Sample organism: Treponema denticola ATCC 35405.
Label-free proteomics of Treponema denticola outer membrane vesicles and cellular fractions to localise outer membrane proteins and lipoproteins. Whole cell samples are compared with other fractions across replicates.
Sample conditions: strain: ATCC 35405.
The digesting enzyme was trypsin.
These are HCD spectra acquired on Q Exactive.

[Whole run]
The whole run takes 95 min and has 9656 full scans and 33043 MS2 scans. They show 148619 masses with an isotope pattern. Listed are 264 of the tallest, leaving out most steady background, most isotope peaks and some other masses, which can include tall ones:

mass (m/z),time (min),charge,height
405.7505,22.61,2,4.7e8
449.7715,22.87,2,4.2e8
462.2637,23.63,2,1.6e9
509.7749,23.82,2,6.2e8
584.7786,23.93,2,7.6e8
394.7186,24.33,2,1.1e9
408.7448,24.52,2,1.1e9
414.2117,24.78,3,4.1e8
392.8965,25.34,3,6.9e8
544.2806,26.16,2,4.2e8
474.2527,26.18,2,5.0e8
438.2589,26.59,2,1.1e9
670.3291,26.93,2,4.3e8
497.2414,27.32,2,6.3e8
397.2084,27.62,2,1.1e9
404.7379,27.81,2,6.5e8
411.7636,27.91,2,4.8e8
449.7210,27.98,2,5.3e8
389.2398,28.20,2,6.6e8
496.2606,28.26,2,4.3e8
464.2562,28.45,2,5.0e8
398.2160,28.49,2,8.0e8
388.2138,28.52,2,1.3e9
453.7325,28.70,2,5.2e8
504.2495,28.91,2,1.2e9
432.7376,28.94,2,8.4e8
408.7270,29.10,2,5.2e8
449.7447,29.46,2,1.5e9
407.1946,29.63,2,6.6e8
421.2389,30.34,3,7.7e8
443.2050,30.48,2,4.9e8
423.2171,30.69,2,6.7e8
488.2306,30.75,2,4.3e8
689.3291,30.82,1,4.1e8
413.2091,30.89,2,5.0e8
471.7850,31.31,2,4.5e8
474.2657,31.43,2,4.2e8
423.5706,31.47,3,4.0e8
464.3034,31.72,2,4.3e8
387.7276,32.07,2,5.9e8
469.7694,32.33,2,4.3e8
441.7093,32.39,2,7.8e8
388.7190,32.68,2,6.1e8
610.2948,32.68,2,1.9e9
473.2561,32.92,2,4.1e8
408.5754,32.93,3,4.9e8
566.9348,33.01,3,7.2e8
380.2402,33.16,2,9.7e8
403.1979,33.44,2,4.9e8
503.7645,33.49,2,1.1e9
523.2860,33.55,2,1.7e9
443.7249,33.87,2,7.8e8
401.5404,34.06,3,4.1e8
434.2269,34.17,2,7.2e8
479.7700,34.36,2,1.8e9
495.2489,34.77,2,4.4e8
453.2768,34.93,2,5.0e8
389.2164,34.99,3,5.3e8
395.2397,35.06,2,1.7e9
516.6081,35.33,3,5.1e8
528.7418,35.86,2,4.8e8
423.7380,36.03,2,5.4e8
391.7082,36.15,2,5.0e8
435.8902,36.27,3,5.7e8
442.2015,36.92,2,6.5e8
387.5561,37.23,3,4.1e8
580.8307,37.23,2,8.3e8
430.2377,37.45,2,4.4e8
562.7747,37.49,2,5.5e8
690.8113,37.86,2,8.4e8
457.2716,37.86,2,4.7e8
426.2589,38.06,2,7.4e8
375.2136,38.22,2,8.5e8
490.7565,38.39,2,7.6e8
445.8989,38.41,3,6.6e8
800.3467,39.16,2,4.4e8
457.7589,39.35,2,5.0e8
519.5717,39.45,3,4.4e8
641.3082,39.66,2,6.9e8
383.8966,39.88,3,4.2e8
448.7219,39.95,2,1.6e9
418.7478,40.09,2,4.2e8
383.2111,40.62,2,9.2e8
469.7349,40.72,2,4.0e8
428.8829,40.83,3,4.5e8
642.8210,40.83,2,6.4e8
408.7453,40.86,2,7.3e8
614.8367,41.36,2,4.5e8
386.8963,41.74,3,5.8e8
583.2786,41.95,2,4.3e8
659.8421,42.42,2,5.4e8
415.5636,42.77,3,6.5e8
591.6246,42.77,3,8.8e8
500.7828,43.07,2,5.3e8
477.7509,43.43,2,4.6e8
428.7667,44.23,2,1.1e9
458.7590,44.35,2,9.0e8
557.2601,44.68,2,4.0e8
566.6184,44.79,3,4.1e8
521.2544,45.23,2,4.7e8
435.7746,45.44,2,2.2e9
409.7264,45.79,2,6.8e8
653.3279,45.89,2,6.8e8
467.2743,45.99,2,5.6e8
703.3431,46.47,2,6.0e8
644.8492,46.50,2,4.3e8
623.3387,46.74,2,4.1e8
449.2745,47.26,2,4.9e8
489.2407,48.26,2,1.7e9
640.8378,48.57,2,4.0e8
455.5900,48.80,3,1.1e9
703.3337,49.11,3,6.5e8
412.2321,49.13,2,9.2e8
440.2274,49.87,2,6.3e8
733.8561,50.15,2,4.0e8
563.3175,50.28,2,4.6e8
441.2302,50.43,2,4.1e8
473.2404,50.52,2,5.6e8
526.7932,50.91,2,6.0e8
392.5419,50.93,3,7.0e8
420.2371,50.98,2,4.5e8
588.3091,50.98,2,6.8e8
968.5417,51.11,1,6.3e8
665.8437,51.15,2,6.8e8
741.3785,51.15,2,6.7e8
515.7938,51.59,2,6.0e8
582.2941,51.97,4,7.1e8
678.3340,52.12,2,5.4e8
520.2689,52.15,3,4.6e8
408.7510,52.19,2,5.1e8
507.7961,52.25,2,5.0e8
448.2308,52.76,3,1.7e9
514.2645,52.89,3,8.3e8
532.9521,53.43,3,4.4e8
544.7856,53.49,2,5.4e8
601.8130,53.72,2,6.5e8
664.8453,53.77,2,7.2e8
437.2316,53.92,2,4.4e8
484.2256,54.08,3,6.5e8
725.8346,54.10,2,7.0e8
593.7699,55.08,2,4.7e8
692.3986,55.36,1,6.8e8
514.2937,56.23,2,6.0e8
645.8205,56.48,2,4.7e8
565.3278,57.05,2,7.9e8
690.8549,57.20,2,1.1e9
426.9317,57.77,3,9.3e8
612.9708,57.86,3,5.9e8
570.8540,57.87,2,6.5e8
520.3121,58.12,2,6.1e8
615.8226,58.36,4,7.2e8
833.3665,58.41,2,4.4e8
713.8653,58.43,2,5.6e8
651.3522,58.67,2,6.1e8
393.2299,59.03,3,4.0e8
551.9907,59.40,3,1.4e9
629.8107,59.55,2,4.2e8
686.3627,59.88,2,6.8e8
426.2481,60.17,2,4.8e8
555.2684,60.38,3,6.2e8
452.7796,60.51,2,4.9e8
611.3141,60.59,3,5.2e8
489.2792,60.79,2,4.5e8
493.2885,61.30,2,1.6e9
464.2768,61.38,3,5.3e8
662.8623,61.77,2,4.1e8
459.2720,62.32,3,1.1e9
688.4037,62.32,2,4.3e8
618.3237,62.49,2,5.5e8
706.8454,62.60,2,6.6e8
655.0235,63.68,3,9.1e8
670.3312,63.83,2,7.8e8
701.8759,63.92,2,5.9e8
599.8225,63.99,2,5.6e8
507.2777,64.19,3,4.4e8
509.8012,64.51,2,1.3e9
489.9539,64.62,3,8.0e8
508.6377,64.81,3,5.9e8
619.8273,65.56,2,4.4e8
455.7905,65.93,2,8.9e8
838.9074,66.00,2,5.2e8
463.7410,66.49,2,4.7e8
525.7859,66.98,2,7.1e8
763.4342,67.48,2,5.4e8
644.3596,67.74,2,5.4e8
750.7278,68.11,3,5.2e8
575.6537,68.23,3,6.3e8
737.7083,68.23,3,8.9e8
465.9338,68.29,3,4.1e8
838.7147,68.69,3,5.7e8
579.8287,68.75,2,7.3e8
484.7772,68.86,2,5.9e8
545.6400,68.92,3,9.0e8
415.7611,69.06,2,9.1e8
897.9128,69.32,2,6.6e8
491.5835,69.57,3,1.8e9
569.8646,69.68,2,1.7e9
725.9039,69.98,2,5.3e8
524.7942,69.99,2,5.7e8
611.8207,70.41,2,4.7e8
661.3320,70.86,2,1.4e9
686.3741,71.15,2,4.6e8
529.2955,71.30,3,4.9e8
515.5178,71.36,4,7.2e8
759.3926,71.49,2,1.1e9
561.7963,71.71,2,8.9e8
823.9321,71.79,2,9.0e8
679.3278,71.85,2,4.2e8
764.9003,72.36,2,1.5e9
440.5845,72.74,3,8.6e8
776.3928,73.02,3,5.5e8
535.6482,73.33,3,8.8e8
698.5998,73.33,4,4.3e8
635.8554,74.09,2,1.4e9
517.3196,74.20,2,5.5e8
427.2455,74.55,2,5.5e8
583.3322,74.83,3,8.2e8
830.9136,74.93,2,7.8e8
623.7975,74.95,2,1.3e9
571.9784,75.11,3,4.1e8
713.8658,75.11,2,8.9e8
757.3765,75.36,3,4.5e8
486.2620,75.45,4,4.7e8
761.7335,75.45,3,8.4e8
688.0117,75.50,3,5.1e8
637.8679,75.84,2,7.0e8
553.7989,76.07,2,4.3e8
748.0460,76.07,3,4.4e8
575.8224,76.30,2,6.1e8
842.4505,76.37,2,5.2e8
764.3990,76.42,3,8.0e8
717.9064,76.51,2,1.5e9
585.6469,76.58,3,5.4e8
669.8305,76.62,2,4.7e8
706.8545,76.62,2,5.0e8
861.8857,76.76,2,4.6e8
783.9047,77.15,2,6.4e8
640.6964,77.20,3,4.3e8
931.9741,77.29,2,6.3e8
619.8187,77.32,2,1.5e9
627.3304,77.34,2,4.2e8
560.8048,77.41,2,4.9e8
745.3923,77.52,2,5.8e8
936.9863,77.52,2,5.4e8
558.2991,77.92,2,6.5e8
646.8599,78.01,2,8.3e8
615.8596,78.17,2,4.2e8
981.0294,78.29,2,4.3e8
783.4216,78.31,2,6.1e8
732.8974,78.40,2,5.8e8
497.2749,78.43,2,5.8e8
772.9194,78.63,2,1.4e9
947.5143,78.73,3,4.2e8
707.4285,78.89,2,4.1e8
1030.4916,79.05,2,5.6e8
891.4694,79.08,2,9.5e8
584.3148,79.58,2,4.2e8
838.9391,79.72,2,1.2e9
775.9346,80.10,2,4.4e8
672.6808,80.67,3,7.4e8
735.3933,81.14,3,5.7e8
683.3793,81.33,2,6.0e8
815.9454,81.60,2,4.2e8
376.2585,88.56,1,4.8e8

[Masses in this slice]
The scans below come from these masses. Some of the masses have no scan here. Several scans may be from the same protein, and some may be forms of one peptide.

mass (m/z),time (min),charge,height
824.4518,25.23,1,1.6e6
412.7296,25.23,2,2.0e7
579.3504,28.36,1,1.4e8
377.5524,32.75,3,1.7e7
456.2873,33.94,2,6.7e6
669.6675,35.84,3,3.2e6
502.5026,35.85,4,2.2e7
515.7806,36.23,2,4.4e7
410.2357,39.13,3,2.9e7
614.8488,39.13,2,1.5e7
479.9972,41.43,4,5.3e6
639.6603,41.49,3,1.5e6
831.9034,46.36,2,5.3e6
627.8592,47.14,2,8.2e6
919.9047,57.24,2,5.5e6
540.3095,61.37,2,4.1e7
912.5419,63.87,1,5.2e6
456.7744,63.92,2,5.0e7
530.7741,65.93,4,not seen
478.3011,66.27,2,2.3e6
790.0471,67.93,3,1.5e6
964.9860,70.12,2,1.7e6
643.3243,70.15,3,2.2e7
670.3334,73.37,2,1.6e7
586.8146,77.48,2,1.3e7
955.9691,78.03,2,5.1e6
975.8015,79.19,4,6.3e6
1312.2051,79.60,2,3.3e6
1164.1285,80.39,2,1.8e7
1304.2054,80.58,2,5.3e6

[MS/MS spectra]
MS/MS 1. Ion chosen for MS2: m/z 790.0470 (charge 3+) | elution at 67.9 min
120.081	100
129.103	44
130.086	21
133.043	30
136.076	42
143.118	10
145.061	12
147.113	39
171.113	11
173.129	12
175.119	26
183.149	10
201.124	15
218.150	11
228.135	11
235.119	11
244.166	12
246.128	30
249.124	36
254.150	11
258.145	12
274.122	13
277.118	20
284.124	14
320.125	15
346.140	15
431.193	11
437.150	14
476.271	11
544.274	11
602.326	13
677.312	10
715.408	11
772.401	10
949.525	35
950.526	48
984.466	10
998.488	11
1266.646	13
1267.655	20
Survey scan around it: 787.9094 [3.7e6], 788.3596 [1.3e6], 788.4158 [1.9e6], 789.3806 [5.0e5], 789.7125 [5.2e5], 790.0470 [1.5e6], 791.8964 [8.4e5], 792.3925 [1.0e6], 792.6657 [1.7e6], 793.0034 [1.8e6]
Interpretation: FEC(cam)IEYGSISTEPHLLQGER as its M+3 isotope
ID confidence: fairly high
From: Crossover junction endodeoxyribonuclease RuvC (ruvC, Q73LJ8)
Peak identities:
Imm-F: 120.081
Imm-C(cam): 133.043
Imm-Y: 136.076
y1: 175.119
a2: 249.124
internal GSI: 258.145
b2: 277.118
b3: 437.150
y5: 602.326
y6: 715.408
y8: 949.525
y8 iso1: 950.526
y11: 1266.646
y11 iso1: 1267.655

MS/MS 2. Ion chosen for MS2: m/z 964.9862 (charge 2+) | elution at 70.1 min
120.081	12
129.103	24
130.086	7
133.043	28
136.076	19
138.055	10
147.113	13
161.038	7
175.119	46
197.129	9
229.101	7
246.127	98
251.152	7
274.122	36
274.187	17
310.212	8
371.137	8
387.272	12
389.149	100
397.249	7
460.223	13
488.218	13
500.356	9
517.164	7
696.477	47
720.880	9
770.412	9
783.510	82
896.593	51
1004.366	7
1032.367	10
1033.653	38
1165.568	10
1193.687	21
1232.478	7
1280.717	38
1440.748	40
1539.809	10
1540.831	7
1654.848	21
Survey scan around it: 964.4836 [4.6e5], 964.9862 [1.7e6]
Interpretation: C(cam)IDVC(cam)SC(cam)HLSPVLIVR as its M+1 isotope
ID confidence: high
From: Ion-translocating oxidoreductase complex subunit C (nqrA, Q73PG1)
Peak identities:
a1: 133.043
y1: 175.119
internal PV: 197.129
a2: 246.127
internal HL: 251.152
b2: 274.122
y2: 274.187
internal PVL: 310.212
b3-H2O: 371.137
y3: 387.272
b3: 389.149
a4: 460.223
b4: 488.218
y4: 500.356
y6: 696.477
y12^2: 720.880
y13^2: 770.412
y7: 783.510
y8: 896.593
b8: 1032.367
y9: 1033.653
y10: 1193.687
b10: 1232.478
y11: 1280.717
y12: 1440.748
y13: 1539.809
y14: 1654.848

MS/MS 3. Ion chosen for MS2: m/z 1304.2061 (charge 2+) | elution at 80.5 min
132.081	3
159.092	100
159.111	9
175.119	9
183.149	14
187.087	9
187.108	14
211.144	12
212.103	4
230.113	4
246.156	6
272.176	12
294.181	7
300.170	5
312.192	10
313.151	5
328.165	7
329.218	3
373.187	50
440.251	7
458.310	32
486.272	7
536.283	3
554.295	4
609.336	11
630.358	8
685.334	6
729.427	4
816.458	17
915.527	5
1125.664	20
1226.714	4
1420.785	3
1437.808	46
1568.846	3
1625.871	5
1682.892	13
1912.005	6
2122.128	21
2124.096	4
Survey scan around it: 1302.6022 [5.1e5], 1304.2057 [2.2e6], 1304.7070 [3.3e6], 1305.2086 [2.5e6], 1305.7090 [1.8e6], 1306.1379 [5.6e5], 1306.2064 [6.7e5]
Interpretation: SVWIPITQGGMPNTPLVSVGDLVAR
ID confidence: high
From: Ion-translocating oxidoreductase complex subunit C (nqrA, Q73PG1)
Peak identities:
Imm-W: 159.092
a2: 159.111
y1: 175.119
internal IP-CO: 183.149
b2: 187.108
internal IP: 211.144
internal PN: 212.103
internal TQ: 230.113
y2: 246.156
internal WI-CO: 272.176
internal PIT-H2O: 294.181
internal WI: 300.170
internal PIT: 312.192
internal PNT: 313.151
b3: 373.187
internal PITQ: 440.251
y4: 458.310
b4: 486.272
internal PITQGG: 554.295
y6: 630.358
y7: 729.427
y8: 816.458
y9: 915.527
y11: 1125.664
y12: 1226.714
y14-NH3: 1420.785
y14: 1437.808
y15: 1568.846
y16: 1625.871
y17: 1682.892
y19: 1912.005
y21: 2122.128

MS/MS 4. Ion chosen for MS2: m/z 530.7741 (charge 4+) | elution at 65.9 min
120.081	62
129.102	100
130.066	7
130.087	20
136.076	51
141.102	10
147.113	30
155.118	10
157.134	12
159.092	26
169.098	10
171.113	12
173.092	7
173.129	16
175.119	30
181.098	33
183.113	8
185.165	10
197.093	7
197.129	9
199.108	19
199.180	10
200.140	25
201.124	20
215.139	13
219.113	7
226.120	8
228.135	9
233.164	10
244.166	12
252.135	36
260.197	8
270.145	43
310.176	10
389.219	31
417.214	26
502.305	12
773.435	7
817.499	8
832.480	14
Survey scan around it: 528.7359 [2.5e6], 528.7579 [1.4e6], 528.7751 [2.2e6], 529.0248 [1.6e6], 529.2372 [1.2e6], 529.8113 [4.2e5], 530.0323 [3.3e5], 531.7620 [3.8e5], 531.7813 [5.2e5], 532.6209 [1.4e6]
Interpretation: no confident match

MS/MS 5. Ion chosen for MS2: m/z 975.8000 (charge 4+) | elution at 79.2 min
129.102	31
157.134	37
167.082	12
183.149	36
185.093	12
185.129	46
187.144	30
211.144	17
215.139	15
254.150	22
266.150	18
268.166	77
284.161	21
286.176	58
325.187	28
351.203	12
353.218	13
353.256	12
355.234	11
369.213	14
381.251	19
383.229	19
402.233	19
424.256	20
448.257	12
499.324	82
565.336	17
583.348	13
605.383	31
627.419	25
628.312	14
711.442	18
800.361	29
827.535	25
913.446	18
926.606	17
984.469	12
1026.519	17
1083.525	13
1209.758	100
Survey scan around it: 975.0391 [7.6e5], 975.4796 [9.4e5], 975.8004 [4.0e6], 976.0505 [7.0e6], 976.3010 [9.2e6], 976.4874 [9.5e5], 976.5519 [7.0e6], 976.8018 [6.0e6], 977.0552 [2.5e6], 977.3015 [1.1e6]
Interpretation: ALTIGGGAC(cam)EKPLNVIAPIGTC(cam)VGDLIPSVVSLKPGVVK
ID confidence: low
From: Ion-translocating oxidoreductase complex subunit C (nqrA, Q73PG1), if the peptide is right
Peak identities:
y1-H2O: 129.102
a2: 157.134
internal PS-H2O: 167.082
internal PL-CO: 183.149
internal PS: 185.093
b2: 185.129
internal LT-CO: 187.144
internal PL: 211.144
internal LT: 215.139
internal PGV: 254.150
internal PSV-H2O: 266.150
b3-H2O: 268.166
internal PSV: 284.161
b3: 286.176
internal PLN: 325.187
internal PGVV: 353.218
internal PIGT: 369.213
b4-H2O: 381.251
internal PSVV: 383.229
internal PLNV: 424.256
y5: 499.324
internal PSVVSL: 583.348
y12^2: 605.383
y6: 627.419
internal PIGTC(cam)V: 628.312
y8: 827.535
y9: 926.606
y12: 1209.758

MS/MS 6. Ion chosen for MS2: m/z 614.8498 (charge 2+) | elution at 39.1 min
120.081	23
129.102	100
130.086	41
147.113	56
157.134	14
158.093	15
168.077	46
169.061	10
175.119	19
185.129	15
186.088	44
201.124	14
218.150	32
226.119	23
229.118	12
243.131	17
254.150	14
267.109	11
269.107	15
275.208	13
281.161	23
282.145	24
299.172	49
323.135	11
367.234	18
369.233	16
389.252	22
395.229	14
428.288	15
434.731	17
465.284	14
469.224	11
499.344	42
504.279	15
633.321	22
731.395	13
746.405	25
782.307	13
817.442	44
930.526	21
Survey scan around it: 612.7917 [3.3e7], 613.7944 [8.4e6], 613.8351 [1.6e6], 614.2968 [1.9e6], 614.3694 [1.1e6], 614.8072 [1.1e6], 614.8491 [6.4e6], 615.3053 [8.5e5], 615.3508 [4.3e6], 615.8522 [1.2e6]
Interpretation: QGIIALEDNKK
ID confidence: high
From: Ion-translocating oxidoreductase complex subunit C (nqrA, Q73PG1)
Peak identities:
y1-H2O: 129.102
y1-NH3: 130.086
y1: 147.113
internal IA-CO: 157.134
a2: 158.093
b2-H2O: 168.077
b2-NH3: 169.061
internal IA: 185.129
b2: 186.088
y2: 275.208
b3-H2O: 281.161
b3-NH3: 282.145
b3: 299.172
y3: 389.252
b4-NH3: 395.229
b5-H2O: 465.284
y4: 504.279
y5: 633.321
y6: 746.405
y7: 817.442
y8: 930.526

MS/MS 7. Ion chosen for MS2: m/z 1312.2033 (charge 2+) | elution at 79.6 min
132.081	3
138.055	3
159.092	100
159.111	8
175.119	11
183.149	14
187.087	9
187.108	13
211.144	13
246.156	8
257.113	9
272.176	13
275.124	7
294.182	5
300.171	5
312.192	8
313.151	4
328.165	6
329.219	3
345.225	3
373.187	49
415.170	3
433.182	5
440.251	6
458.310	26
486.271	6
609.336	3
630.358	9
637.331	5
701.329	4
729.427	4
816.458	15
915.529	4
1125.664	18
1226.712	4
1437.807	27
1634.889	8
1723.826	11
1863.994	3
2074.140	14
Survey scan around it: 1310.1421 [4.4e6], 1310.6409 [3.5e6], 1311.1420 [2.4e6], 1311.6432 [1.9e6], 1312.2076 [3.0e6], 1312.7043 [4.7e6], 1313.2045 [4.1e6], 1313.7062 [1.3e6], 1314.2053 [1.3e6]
Compared with scan 3, this peptide measures about 15.99 Da heavier. Recurring here: scan 3's y4, y6, y7, y8, y9, y11, y12 and y14.
Interpretation: SVWIPITQGGM(ox)PNTPLVSVGDLVAR
ID confidence: high
From: Ion-translocating oxidoreductase complex subunit C (nqrA, Q73PG1)
Peak identities:
Imm-W: 159.092
a2: 159.111
y1: 175.119
internal IP-CO: 183.149
b2: 187.108
internal IP: 211.144
y2: 246.156
internal WI-CO: 272.176
internal PIT-H2O: 294.182
internal WI: 300.171
internal PIT: 312.192
internal PNT: 313.151
y3: 345.225
b3: 373.187
internal PITQ: 440.251
y4: 458.310
b4: 486.271
y6: 630.358
y7: 729.427
y8: 816.458
y9: 915.529
y11: 1125.664
y12: 1226.712
y14: 1437.807
y17-CH4SO: 1634.889
y19-CH4SO: 1863.994
y21-CH4SO: 2074.140

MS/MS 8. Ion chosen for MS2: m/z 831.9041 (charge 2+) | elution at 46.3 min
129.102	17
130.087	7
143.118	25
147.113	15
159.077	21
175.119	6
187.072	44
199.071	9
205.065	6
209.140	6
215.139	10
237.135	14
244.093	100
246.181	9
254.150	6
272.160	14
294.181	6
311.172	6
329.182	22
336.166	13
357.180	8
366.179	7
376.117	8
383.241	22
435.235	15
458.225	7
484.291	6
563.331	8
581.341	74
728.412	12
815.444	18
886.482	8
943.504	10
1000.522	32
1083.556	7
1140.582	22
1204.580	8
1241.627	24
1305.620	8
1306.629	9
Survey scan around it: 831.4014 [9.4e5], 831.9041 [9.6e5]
Interpretation: DAGITGM(ox)GGASFPTHVK as its M+1 isotope
ID confidence: high
From: Ion-translocating oxidoreductase complex subunit C (nqrA, Q73PG1)
Peak identities:
y1-H2O: 129.102
y1-NH3: 130.087
y1: 147.113
a2: 159.077
b2: 187.072
internal GM(ox): 205.065
internal HV-CO: 209.140
internal IT: 215.139
internal HV: 237.135
b3: 244.093
y2: 246.181
internal GIT-H2O: 254.150
internal GIT: 272.160
a4: 329.182
internal PTH: 336.166
b4: 357.180
y3: 383.241
internal PTHV: 435.235
b5: 458.225
y4: 484.291
y5-H2O: 563.331
y5: 581.341
y6: 728.412
y7: 815.444
y8: 886.482
y9: 943.504
y10: 1000.522
y11-CH4SO: 1083.556
y12-CH4SO: 1140.582
y12: 1204.580
y13-CH4SO: 1241.627
y13: 1305.620
y13 iso1: 1306.629

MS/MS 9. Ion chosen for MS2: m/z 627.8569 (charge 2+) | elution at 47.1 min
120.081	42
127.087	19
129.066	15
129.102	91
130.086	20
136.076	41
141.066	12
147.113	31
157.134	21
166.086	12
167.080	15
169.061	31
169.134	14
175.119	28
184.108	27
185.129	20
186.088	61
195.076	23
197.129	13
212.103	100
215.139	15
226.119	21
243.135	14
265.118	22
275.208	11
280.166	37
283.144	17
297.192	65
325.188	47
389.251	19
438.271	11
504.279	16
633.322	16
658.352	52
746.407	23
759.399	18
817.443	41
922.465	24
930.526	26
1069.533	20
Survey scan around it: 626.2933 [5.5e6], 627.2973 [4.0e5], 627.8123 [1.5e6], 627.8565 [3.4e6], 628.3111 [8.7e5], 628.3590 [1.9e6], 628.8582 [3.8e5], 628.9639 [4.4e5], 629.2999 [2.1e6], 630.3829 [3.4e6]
Relative to scan 6, the neutral mass is about 26.01 Da heavier. Recurring here: that scan's y1, y2, y3, y4, y5, y6, y7 and y8. Moved by the same mass: that scan's b2 to 212.103, b3 to 325.188.
Interpretation: (+26)-QGIIALEDNKK
ID confidence: fairly high
From: Ion-translocating oxidoreductase complex subunit C (nqrA, Q73PG1)
Peak identities:
a1: 127.087
y1-H2O: 129.102
y1-NH3: 130.086
y1: 147.113
internal IA-CO: 157.134
a2: 184.108
internal IA: 185.129
b2-NH3: 195.076
b2: 212.103
internal LE-CO: 215.139
internal LE: 243.135
y2: 275.208
a3: 297.192
b3: 325.188
y3: 389.251
b4: 438.271
y4: 504.279
y5: 633.322
y6: 746.407
y7: 817.443
y8: 930.526

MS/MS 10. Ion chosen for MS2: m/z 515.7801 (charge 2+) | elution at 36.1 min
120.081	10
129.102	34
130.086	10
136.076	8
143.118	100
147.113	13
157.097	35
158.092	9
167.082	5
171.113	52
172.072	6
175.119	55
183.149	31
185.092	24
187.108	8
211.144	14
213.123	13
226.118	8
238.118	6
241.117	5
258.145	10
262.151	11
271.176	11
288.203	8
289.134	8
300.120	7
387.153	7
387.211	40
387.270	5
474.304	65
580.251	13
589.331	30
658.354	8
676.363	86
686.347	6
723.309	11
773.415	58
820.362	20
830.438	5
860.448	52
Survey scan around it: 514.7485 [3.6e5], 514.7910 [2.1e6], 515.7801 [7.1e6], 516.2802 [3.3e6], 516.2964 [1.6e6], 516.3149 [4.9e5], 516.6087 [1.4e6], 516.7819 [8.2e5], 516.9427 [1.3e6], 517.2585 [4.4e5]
Interpretation: AVSPSDSVIR
ID confidence: high
From: Ion-translocating oxidoreductase complex subunit C (nqrA, Q73PG1)
Peak identities:
a2: 143.118
internal SP-CO: 157.097
y1-NH3: 158.092
internal SP-H2O: 167.082
b2: 171.113
y1: 175.119
internal SP: 185.092
internal VS: 187.108
b3: 258.145
y2-NH3: 271.176
y2: 288.203
internal PSD: 300.120
internal SPSD: 387.153
y7^2: 387.211
y3: 387.270
y4: 474.304
y5: 589.331
y6-H2O: 658.354
y6: 676.363
y7: 773.415
y8: 860.448

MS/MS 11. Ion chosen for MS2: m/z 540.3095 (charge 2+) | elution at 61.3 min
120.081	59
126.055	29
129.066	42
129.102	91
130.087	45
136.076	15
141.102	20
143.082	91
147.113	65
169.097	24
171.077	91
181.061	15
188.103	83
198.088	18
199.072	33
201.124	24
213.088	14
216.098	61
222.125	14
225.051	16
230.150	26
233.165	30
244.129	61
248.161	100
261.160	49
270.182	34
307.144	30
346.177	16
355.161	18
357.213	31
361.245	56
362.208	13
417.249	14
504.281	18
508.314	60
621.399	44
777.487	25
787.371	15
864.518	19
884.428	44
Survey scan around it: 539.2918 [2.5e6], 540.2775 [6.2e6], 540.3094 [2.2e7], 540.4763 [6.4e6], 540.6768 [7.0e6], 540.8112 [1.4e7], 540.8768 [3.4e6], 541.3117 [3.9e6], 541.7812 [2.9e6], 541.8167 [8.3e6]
Interpretation: NTSGVLFLTK
ID confidence: high
From: Ion-translocating oxidoreductase complex subunit C (nqrA, Q73PG1)
Peak identities:
Imm-F: 120.081
y1-H2O: 129.102
y1-NH3: 130.087
y1: 147.113
a2: 188.103
b2-H2O: 198.088
b2-NH3: 199.072
b2: 216.098
y2-H2O: 230.150
internal LF-CO: 233.165
internal SGV: 244.129
y2: 248.161
internal LF: 261.160
internal GVL: 270.182
internal SGVL: 357.213
y3: 361.245
internal FLT: 362.208
internal GVLF: 417.249
y4: 508.314
y5: 621.399
y7: 777.487
y8: 864.518

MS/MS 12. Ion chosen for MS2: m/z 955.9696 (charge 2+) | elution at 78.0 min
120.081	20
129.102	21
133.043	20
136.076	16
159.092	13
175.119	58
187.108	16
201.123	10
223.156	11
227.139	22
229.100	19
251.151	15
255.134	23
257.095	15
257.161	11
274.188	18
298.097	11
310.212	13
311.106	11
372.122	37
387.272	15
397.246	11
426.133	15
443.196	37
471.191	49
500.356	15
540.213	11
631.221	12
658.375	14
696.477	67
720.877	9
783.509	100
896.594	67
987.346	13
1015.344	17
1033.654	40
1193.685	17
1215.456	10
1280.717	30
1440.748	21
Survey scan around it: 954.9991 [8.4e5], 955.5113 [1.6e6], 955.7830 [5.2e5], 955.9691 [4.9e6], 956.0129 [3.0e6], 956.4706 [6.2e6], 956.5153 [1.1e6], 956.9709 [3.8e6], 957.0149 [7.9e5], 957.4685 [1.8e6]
Interpretation: C(pyrocam)IDVC(cam)SC(cam)HLSPVLIVR
ID confidence: medium
From: Ion-translocating oxidoreductase complex subunit C (nqrA, Q73PG1), if the peptide is right
Peak identities:
Imm-C(cam): 133.043
y1: 175.119
internal LS: 201.123
internal HL-CO: 223.156
a2: 229.100
internal HL: 251.151
b2: 257.095
y2-NH3: 257.161
y2: 274.188
internal C(cam)H: 298.097
internal PVL: 310.212
b3: 372.122
y3: 387.272
internal LSPV: 397.246
a4: 443.196
b4: 471.191
y4: 500.356
b5: 631.221
y6: 696.477
y12^2: 720.877
y7: 783.509
y8: 896.594
a8: 987.346
b8: 1015.344
y9: 1033.654
y10: 1193.685
b10: 1215.456
y11: 1280.717
y12: 1440.748

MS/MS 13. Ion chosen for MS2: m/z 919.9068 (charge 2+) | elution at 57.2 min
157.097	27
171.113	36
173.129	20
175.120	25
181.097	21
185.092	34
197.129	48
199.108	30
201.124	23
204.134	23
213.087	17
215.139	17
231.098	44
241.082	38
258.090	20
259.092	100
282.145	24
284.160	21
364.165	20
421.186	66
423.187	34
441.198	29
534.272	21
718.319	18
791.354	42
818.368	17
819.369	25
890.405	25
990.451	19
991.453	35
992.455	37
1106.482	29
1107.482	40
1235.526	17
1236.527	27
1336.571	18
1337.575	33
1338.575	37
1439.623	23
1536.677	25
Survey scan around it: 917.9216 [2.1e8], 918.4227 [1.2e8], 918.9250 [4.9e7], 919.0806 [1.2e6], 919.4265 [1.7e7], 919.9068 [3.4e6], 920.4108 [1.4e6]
Interpretation: EEISLEEESPC(cam)IGC(cam)GK as its M+2 isotope
ID confidence: fairly high
From: Ion-translocating oxidoreductase complex subunit C (nqrA, Q73PG1)
Peak identities:
y2: 204.134
a2: 231.098
b2-H2O: 241.082
b2: 259.092
y3: 364.165
y4: 421.186
b4-H2O: 441.198
y5: 534.272
y7: 791.354

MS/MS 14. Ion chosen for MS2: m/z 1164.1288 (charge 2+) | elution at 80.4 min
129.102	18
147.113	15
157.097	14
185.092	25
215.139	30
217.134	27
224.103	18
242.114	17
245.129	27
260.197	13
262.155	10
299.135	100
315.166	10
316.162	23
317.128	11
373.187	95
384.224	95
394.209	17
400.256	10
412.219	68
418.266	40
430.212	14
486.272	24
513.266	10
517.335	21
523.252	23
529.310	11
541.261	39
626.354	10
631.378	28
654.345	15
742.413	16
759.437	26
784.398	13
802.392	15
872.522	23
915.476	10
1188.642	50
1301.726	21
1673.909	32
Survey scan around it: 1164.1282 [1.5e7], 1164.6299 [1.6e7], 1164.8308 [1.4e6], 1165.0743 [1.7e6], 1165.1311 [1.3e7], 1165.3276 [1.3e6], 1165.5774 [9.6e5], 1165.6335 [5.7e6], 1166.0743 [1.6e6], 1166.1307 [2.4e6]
Interpretation: EIPSGGLPFQIGC(cam)VIQNVGTLK
ID confidence: high
From: Ion-translocating oxidoreductase complex subunit C (nqrA, Q73PG1)
Peak identities:
y1-H2O: 129.102
y1: 147.113
a2: 215.139
internal PSG-H2O: 224.103
internal PSG: 242.114
y2: 260.197
internal PSGG: 299.135
internal SGGL: 315.166
internal GC(cam)V: 317.128
internal PFQ: 373.187
y4-H2O: 400.256
internal PSGGL: 412.219
y4: 418.266
internal IGC(cam)V: 430.212
internal LPFQ: 486.272
a6: 513.266
y5: 517.335
b6-H2O: 523.252
b6: 541.261
a7: 626.354
y6: 631.378
b7: 654.345
y7-NH3: 742.413
y7: 759.437
y8: 872.522
y11: 1188.642
y12: 1301.726
y15: 1673.909

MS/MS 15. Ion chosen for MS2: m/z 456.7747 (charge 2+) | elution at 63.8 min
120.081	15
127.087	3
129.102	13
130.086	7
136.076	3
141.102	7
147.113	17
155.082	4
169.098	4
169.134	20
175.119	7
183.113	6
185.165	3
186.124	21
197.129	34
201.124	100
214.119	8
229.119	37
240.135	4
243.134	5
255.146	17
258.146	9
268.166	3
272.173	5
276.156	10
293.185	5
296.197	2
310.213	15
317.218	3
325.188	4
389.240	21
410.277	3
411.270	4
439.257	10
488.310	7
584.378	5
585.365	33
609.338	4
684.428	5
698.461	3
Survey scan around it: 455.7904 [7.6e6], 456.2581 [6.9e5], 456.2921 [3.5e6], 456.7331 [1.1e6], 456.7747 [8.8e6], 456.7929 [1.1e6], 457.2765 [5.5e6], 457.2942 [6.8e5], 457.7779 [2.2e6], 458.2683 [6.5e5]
Interpretation: DLVPVLEK
ID confidence: high
From: Ion-translocating oxidoreductase complex subunit C (nqrA, Q73PG1)
Peak identities:
y1-H2O: 129.102
y1-NH3: 130.086
y1: 147.113
internal VP-CO: 169.134
internal VP: 197.129
a2: 201.124
b2: 229.119
internal LE: 243.134
y2-H2O: 258.146
y2: 276.156
y5^2: 293.185
internal VPV: 296.197
internal LVP: 310.213
y3: 389.240
internal PVLE: 439.257
y4: 488.310
y5: 585.365
y6: 684.428

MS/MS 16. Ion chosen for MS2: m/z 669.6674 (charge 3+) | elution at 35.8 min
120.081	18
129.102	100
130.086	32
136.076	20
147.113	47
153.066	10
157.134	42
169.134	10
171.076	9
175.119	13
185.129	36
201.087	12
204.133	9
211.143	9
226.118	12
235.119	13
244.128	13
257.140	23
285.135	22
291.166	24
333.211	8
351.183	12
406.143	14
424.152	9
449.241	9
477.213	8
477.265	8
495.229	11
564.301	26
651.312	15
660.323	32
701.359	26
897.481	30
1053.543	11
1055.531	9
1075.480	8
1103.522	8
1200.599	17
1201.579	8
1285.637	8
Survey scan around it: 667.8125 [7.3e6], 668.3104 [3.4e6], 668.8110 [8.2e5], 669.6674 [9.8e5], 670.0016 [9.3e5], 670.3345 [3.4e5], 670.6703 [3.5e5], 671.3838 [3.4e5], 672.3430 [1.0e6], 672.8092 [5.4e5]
Interpretation: IAETDKFM(ox)SAPVHSSVSGK
ID confidence: high
From: Ion-translocating oxidoreductase complex subunit C (nqrA, Q73PG1)
Peak identities:
Imm-F: 120.081
y1-H2O: 129.102
y1-NH3: 130.086
y1: 147.113
a2: 157.134
b2: 185.129
internal AE: 201.087
y2: 204.133
internal DK: 244.128
y3: 291.166
y7^2: 351.183
y9^2: 449.241
y5: 477.265
y6: 564.301
y7: 701.359
y9: 897.481

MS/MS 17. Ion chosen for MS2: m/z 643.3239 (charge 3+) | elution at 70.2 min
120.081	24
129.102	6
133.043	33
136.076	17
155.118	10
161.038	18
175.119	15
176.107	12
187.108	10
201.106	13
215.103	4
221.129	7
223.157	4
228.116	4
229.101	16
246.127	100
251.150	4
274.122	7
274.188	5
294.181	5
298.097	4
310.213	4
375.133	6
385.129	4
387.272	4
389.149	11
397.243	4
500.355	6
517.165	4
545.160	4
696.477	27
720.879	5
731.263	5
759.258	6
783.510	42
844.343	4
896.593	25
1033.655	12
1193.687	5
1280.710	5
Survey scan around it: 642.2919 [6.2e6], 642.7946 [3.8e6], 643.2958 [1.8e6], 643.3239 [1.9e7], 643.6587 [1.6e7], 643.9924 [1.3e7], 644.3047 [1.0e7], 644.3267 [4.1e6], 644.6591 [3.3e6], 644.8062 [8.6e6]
Interpretation: C(cam)IDVC(cam)SC(cam)HLSPVLIVR
ID confidence: high
From: Ion-translocating oxidoreductase complex subunit C (nqrA, Q73PG1)
Peak identities:
a1: 133.043
y1: 175.119
internal DV-CO: 187.108
internal DV: 215.103
internal HL-CO: 223.157
a2: 246.127
internal HL: 251.150
b2: 274.122
y2: 274.188
internal C(cam)H: 298.097
internal PVL: 310.213
internal DVC(cam): 375.133
internal SC(cam)H: 385.129
y3: 387.272
b3: 389.149
internal LSPV: 397.243
y4: 500.355
internal C(cam)SC(cam)H: 545.160
y6: 696.477
y12^2: 720.879
y7: 783.510
y8: 896.593
y9: 1033.655
y10: 1193.687
y11: 1280.710

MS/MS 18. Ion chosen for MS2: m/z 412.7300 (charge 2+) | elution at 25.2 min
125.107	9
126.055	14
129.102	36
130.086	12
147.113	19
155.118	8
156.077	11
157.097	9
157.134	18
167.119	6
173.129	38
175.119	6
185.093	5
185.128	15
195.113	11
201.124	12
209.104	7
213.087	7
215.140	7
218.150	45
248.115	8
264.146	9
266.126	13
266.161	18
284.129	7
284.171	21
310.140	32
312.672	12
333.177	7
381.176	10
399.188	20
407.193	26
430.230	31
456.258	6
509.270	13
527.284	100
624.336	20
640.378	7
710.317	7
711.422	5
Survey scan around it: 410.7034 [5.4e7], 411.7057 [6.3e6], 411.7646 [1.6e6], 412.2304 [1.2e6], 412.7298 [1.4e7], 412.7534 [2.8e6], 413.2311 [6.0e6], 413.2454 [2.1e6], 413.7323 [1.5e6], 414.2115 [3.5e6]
Interpretation: LSPPPDAK
ID confidence: high
From: Ion-translocating oxidoreductase complex subunit C (nqrA, Q73PG1)
Peak identities:
y1-H2O: 129.102
y1-NH3: 130.086
y1: 147.113
internal SP-CO: 157.097
internal PP-CO: 167.119
a2: 173.129
internal SP: 185.093
internal PP: 195.113
b2: 201.124
internal PD: 213.087
y2: 218.150
y5^2: 264.146
internal PPD: 310.140
y6^2: 312.672
y3: 333.177
internal PPDA: 381.176
internal PPPD: 407.193
y4: 430.230
y5-H2O: 509.270
y5: 527.284
y6: 624.336

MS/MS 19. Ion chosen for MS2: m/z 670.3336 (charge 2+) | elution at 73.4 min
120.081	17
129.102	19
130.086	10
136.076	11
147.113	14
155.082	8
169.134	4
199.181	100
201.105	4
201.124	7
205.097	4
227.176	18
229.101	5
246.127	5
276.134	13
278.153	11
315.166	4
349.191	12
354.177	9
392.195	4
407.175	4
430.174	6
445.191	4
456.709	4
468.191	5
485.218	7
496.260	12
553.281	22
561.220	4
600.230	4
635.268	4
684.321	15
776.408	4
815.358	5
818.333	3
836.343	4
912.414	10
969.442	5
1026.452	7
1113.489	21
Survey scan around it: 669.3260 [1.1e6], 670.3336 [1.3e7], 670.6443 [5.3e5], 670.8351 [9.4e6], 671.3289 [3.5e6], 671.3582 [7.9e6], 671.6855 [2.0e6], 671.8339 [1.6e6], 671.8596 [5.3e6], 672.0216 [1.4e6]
Interpretation: IISGGPMMGFAMK
ID confidence: high
From: Ion-translocating oxidoreductase complex subunit C (nqrA, Q73PG1)
Peak identities:
Imm-F: 120.081
y1-H2O: 129.102
y1-NH3: 130.086
y1: 147.113
internal GP: 155.082
a2: 199.181
internal PM-CO: 201.105
internal IS: 201.124
internal GF: 205.097
b2: 227.176
internal PM: 229.101
internal GFA: 276.134
y2: 278.153
internal ISGG: 315.166
y3: 349.191
internal MGFA: 407.175
y8^2: 456.709
y9^2: 485.218
y4: 496.260
y5: 553.281
internal PMMGFA: 635.268
y6: 684.321
y7: 815.358
y8: 912.414
y9: 969.442
y10: 1026.452
y11: 1113.489

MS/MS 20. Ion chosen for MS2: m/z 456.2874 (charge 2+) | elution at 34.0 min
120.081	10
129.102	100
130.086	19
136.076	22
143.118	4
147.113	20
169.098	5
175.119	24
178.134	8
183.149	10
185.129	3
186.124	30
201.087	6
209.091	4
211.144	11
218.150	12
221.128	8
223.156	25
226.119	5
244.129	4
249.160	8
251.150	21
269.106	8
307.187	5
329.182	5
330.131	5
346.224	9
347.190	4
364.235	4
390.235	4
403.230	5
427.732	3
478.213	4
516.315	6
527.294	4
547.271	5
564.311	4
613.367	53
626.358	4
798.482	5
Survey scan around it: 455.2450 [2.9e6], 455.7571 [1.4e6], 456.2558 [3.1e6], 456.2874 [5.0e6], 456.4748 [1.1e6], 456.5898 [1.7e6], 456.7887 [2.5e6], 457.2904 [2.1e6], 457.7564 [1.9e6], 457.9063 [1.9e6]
Interpretation: LGKPLIDR
ID confidence: high
From: Ion-translocating oxidoreductase complex subunit C (nqrA, Q73PG1)
Peak identities:
a2: 143.118
y1: 175.119
y5^2: 307.187
y3: 403.230
y4: 516.315
y5: 613.367
y7: 798.482

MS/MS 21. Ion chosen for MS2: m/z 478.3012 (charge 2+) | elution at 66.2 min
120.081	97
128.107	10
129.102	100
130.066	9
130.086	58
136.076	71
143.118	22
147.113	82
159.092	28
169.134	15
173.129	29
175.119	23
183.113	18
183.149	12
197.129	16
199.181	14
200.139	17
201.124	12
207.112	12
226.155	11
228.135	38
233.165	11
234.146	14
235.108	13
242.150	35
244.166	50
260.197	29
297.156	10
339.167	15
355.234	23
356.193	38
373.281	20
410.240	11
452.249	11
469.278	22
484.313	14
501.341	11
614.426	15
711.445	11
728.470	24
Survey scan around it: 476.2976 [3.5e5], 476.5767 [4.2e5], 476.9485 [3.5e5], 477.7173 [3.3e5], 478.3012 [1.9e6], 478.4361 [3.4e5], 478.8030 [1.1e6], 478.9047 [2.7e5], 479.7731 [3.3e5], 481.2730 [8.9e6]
Interpretation: GGLNLQLIK
ID confidence: high
From: Type I restriction-modification system, S subunit, putative (TDE_0368, Q73QS5)
Peak identities:
y1-H2O: 129.102
y1-NH3: 130.086
y1: 147.113
a3: 200.139
b3: 228.135
y2: 260.197
internal LQL: 355.234
internal NLQ: 356.193
y3: 373.281
internal LNLQ: 469.278
y4-NH3: 484.313
y4: 501.341
y5: 614.426
y6-NH3: 711.445
y6: 728.470

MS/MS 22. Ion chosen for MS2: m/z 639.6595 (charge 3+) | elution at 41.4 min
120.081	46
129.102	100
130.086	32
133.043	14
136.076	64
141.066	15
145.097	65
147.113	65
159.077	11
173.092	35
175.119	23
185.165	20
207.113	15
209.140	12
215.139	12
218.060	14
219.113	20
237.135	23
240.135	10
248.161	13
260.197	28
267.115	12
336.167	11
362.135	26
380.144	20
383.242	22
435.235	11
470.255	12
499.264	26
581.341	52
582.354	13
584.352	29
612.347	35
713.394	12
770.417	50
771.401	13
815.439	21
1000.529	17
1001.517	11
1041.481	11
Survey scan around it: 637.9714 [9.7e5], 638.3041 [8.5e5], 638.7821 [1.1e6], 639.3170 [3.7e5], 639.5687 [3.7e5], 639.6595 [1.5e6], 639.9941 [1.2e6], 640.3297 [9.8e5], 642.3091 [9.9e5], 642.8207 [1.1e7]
Interpretation: VRDAGITGM(ox)GGASFPTHVK
ID confidence: high
From: Ion-translocating oxidoreductase complex subunit C (nqrA, Q73PG1)
Peak identities:
b2-NH3^2: 120.081
y1-H2O: 129.102
y1-NH3: 130.086
y1: 147.113
internal PTH: 336.167
y3: 383.242
y8-NH3^2: 435.235
b5: 499.264
y5: 581.341
a6: 584.352
b6: 612.347
b7: 713.394
b8: 770.417
y7: 815.439
y10: 1000.529

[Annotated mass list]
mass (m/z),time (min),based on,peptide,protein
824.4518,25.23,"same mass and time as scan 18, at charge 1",LSPPPDAK,nqrA
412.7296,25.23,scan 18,LSPPPDAK,nqrA
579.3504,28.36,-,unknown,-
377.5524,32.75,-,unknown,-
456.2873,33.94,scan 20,LGKPLIDR,nqrA
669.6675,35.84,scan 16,IAETDKFM(ox)SAPVHSSVSGK,nqrA
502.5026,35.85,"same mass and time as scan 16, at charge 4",IAETDKFM(ox)SAPVHSSVSGK,nqrA
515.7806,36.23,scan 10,AVSPSDSVIR,nqrA
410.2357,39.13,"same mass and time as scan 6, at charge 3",QGIIALEDNKK,nqrA
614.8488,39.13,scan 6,QGIIALEDNKK,nqrA
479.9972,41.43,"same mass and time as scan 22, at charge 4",VRDAGITGM(ox)GGASFPTHVK,nqrA
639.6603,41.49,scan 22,VRDAGITGM(ox)GGASFPTHVK,nqrA
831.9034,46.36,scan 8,DAGITGM(ox)GGASFPTHVK as its M+1 isotope,nqrA
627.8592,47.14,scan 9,(+26)-QGIIALEDNKK,nqrA
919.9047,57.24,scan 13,EEISLEEESPC(cam)IGC(cam)GK as its M+2 isotope,nqrA
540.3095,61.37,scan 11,NTSGVLFLTK,nqrA
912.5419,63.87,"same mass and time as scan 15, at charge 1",DLVPVLEK,nqrA
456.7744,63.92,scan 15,DLVPVLEK,nqrA
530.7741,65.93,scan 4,unknown,-
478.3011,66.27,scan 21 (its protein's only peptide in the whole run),GGLNLQLIK,"Type I restriction-modification system, S subunit, putative (Q73QS5) (rests on one peptide)"
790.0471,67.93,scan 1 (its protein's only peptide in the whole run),FEC(cam)IEYGSISTEPHLLQGER as its M+3 isotope,ruvC (rests on one peptide)
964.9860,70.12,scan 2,C(cam)IDVC(cam)SC(cam)HLSPVLIVR as its M+1 isotope,nqrA
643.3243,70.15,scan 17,C(cam)IDVC(cam)SC(cam)HLSPVLIVR,nqrA
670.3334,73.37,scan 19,IISGGPMMGFAMK,nqrA
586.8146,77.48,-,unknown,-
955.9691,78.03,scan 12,C(pyrocam)IDVC(cam)SC(cam)HLSPVLIVR (uncertain),"nqrA, if the peptide is right"
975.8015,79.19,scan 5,ALTIGGGAC(cam)EKPLNVIAPIGTC(cam)VGDLIPSVVSLKPGVVK (uncertain),"nqrA, if the peptide is right"
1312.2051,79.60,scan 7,SVWIPITQGGM(ox)PNTPLVSVGDLVAR,nqrA
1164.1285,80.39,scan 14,EIPSGGLPFQIGC(cam)VIQNVGTLK,nqrA
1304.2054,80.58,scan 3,SVWIPITQGGMPNTPLVSVGDLVAR,nqrA

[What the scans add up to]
- Scans 2, 3, 6, 7, 8, 9, 10, 11, 13, 14, 15, 16, 17, 18, 19, 20 and 22: 14 peptides of Ion-translocating oxidoreductase complex subunit C (nqrA, Q73PG1). These scans cover residues 17-26, 33-57, 61-79, 127-153, 197-215, 257-278, 286-293, 333-345 and 354-395 of its 480 residues. Scans 5 and 12 may belong here too.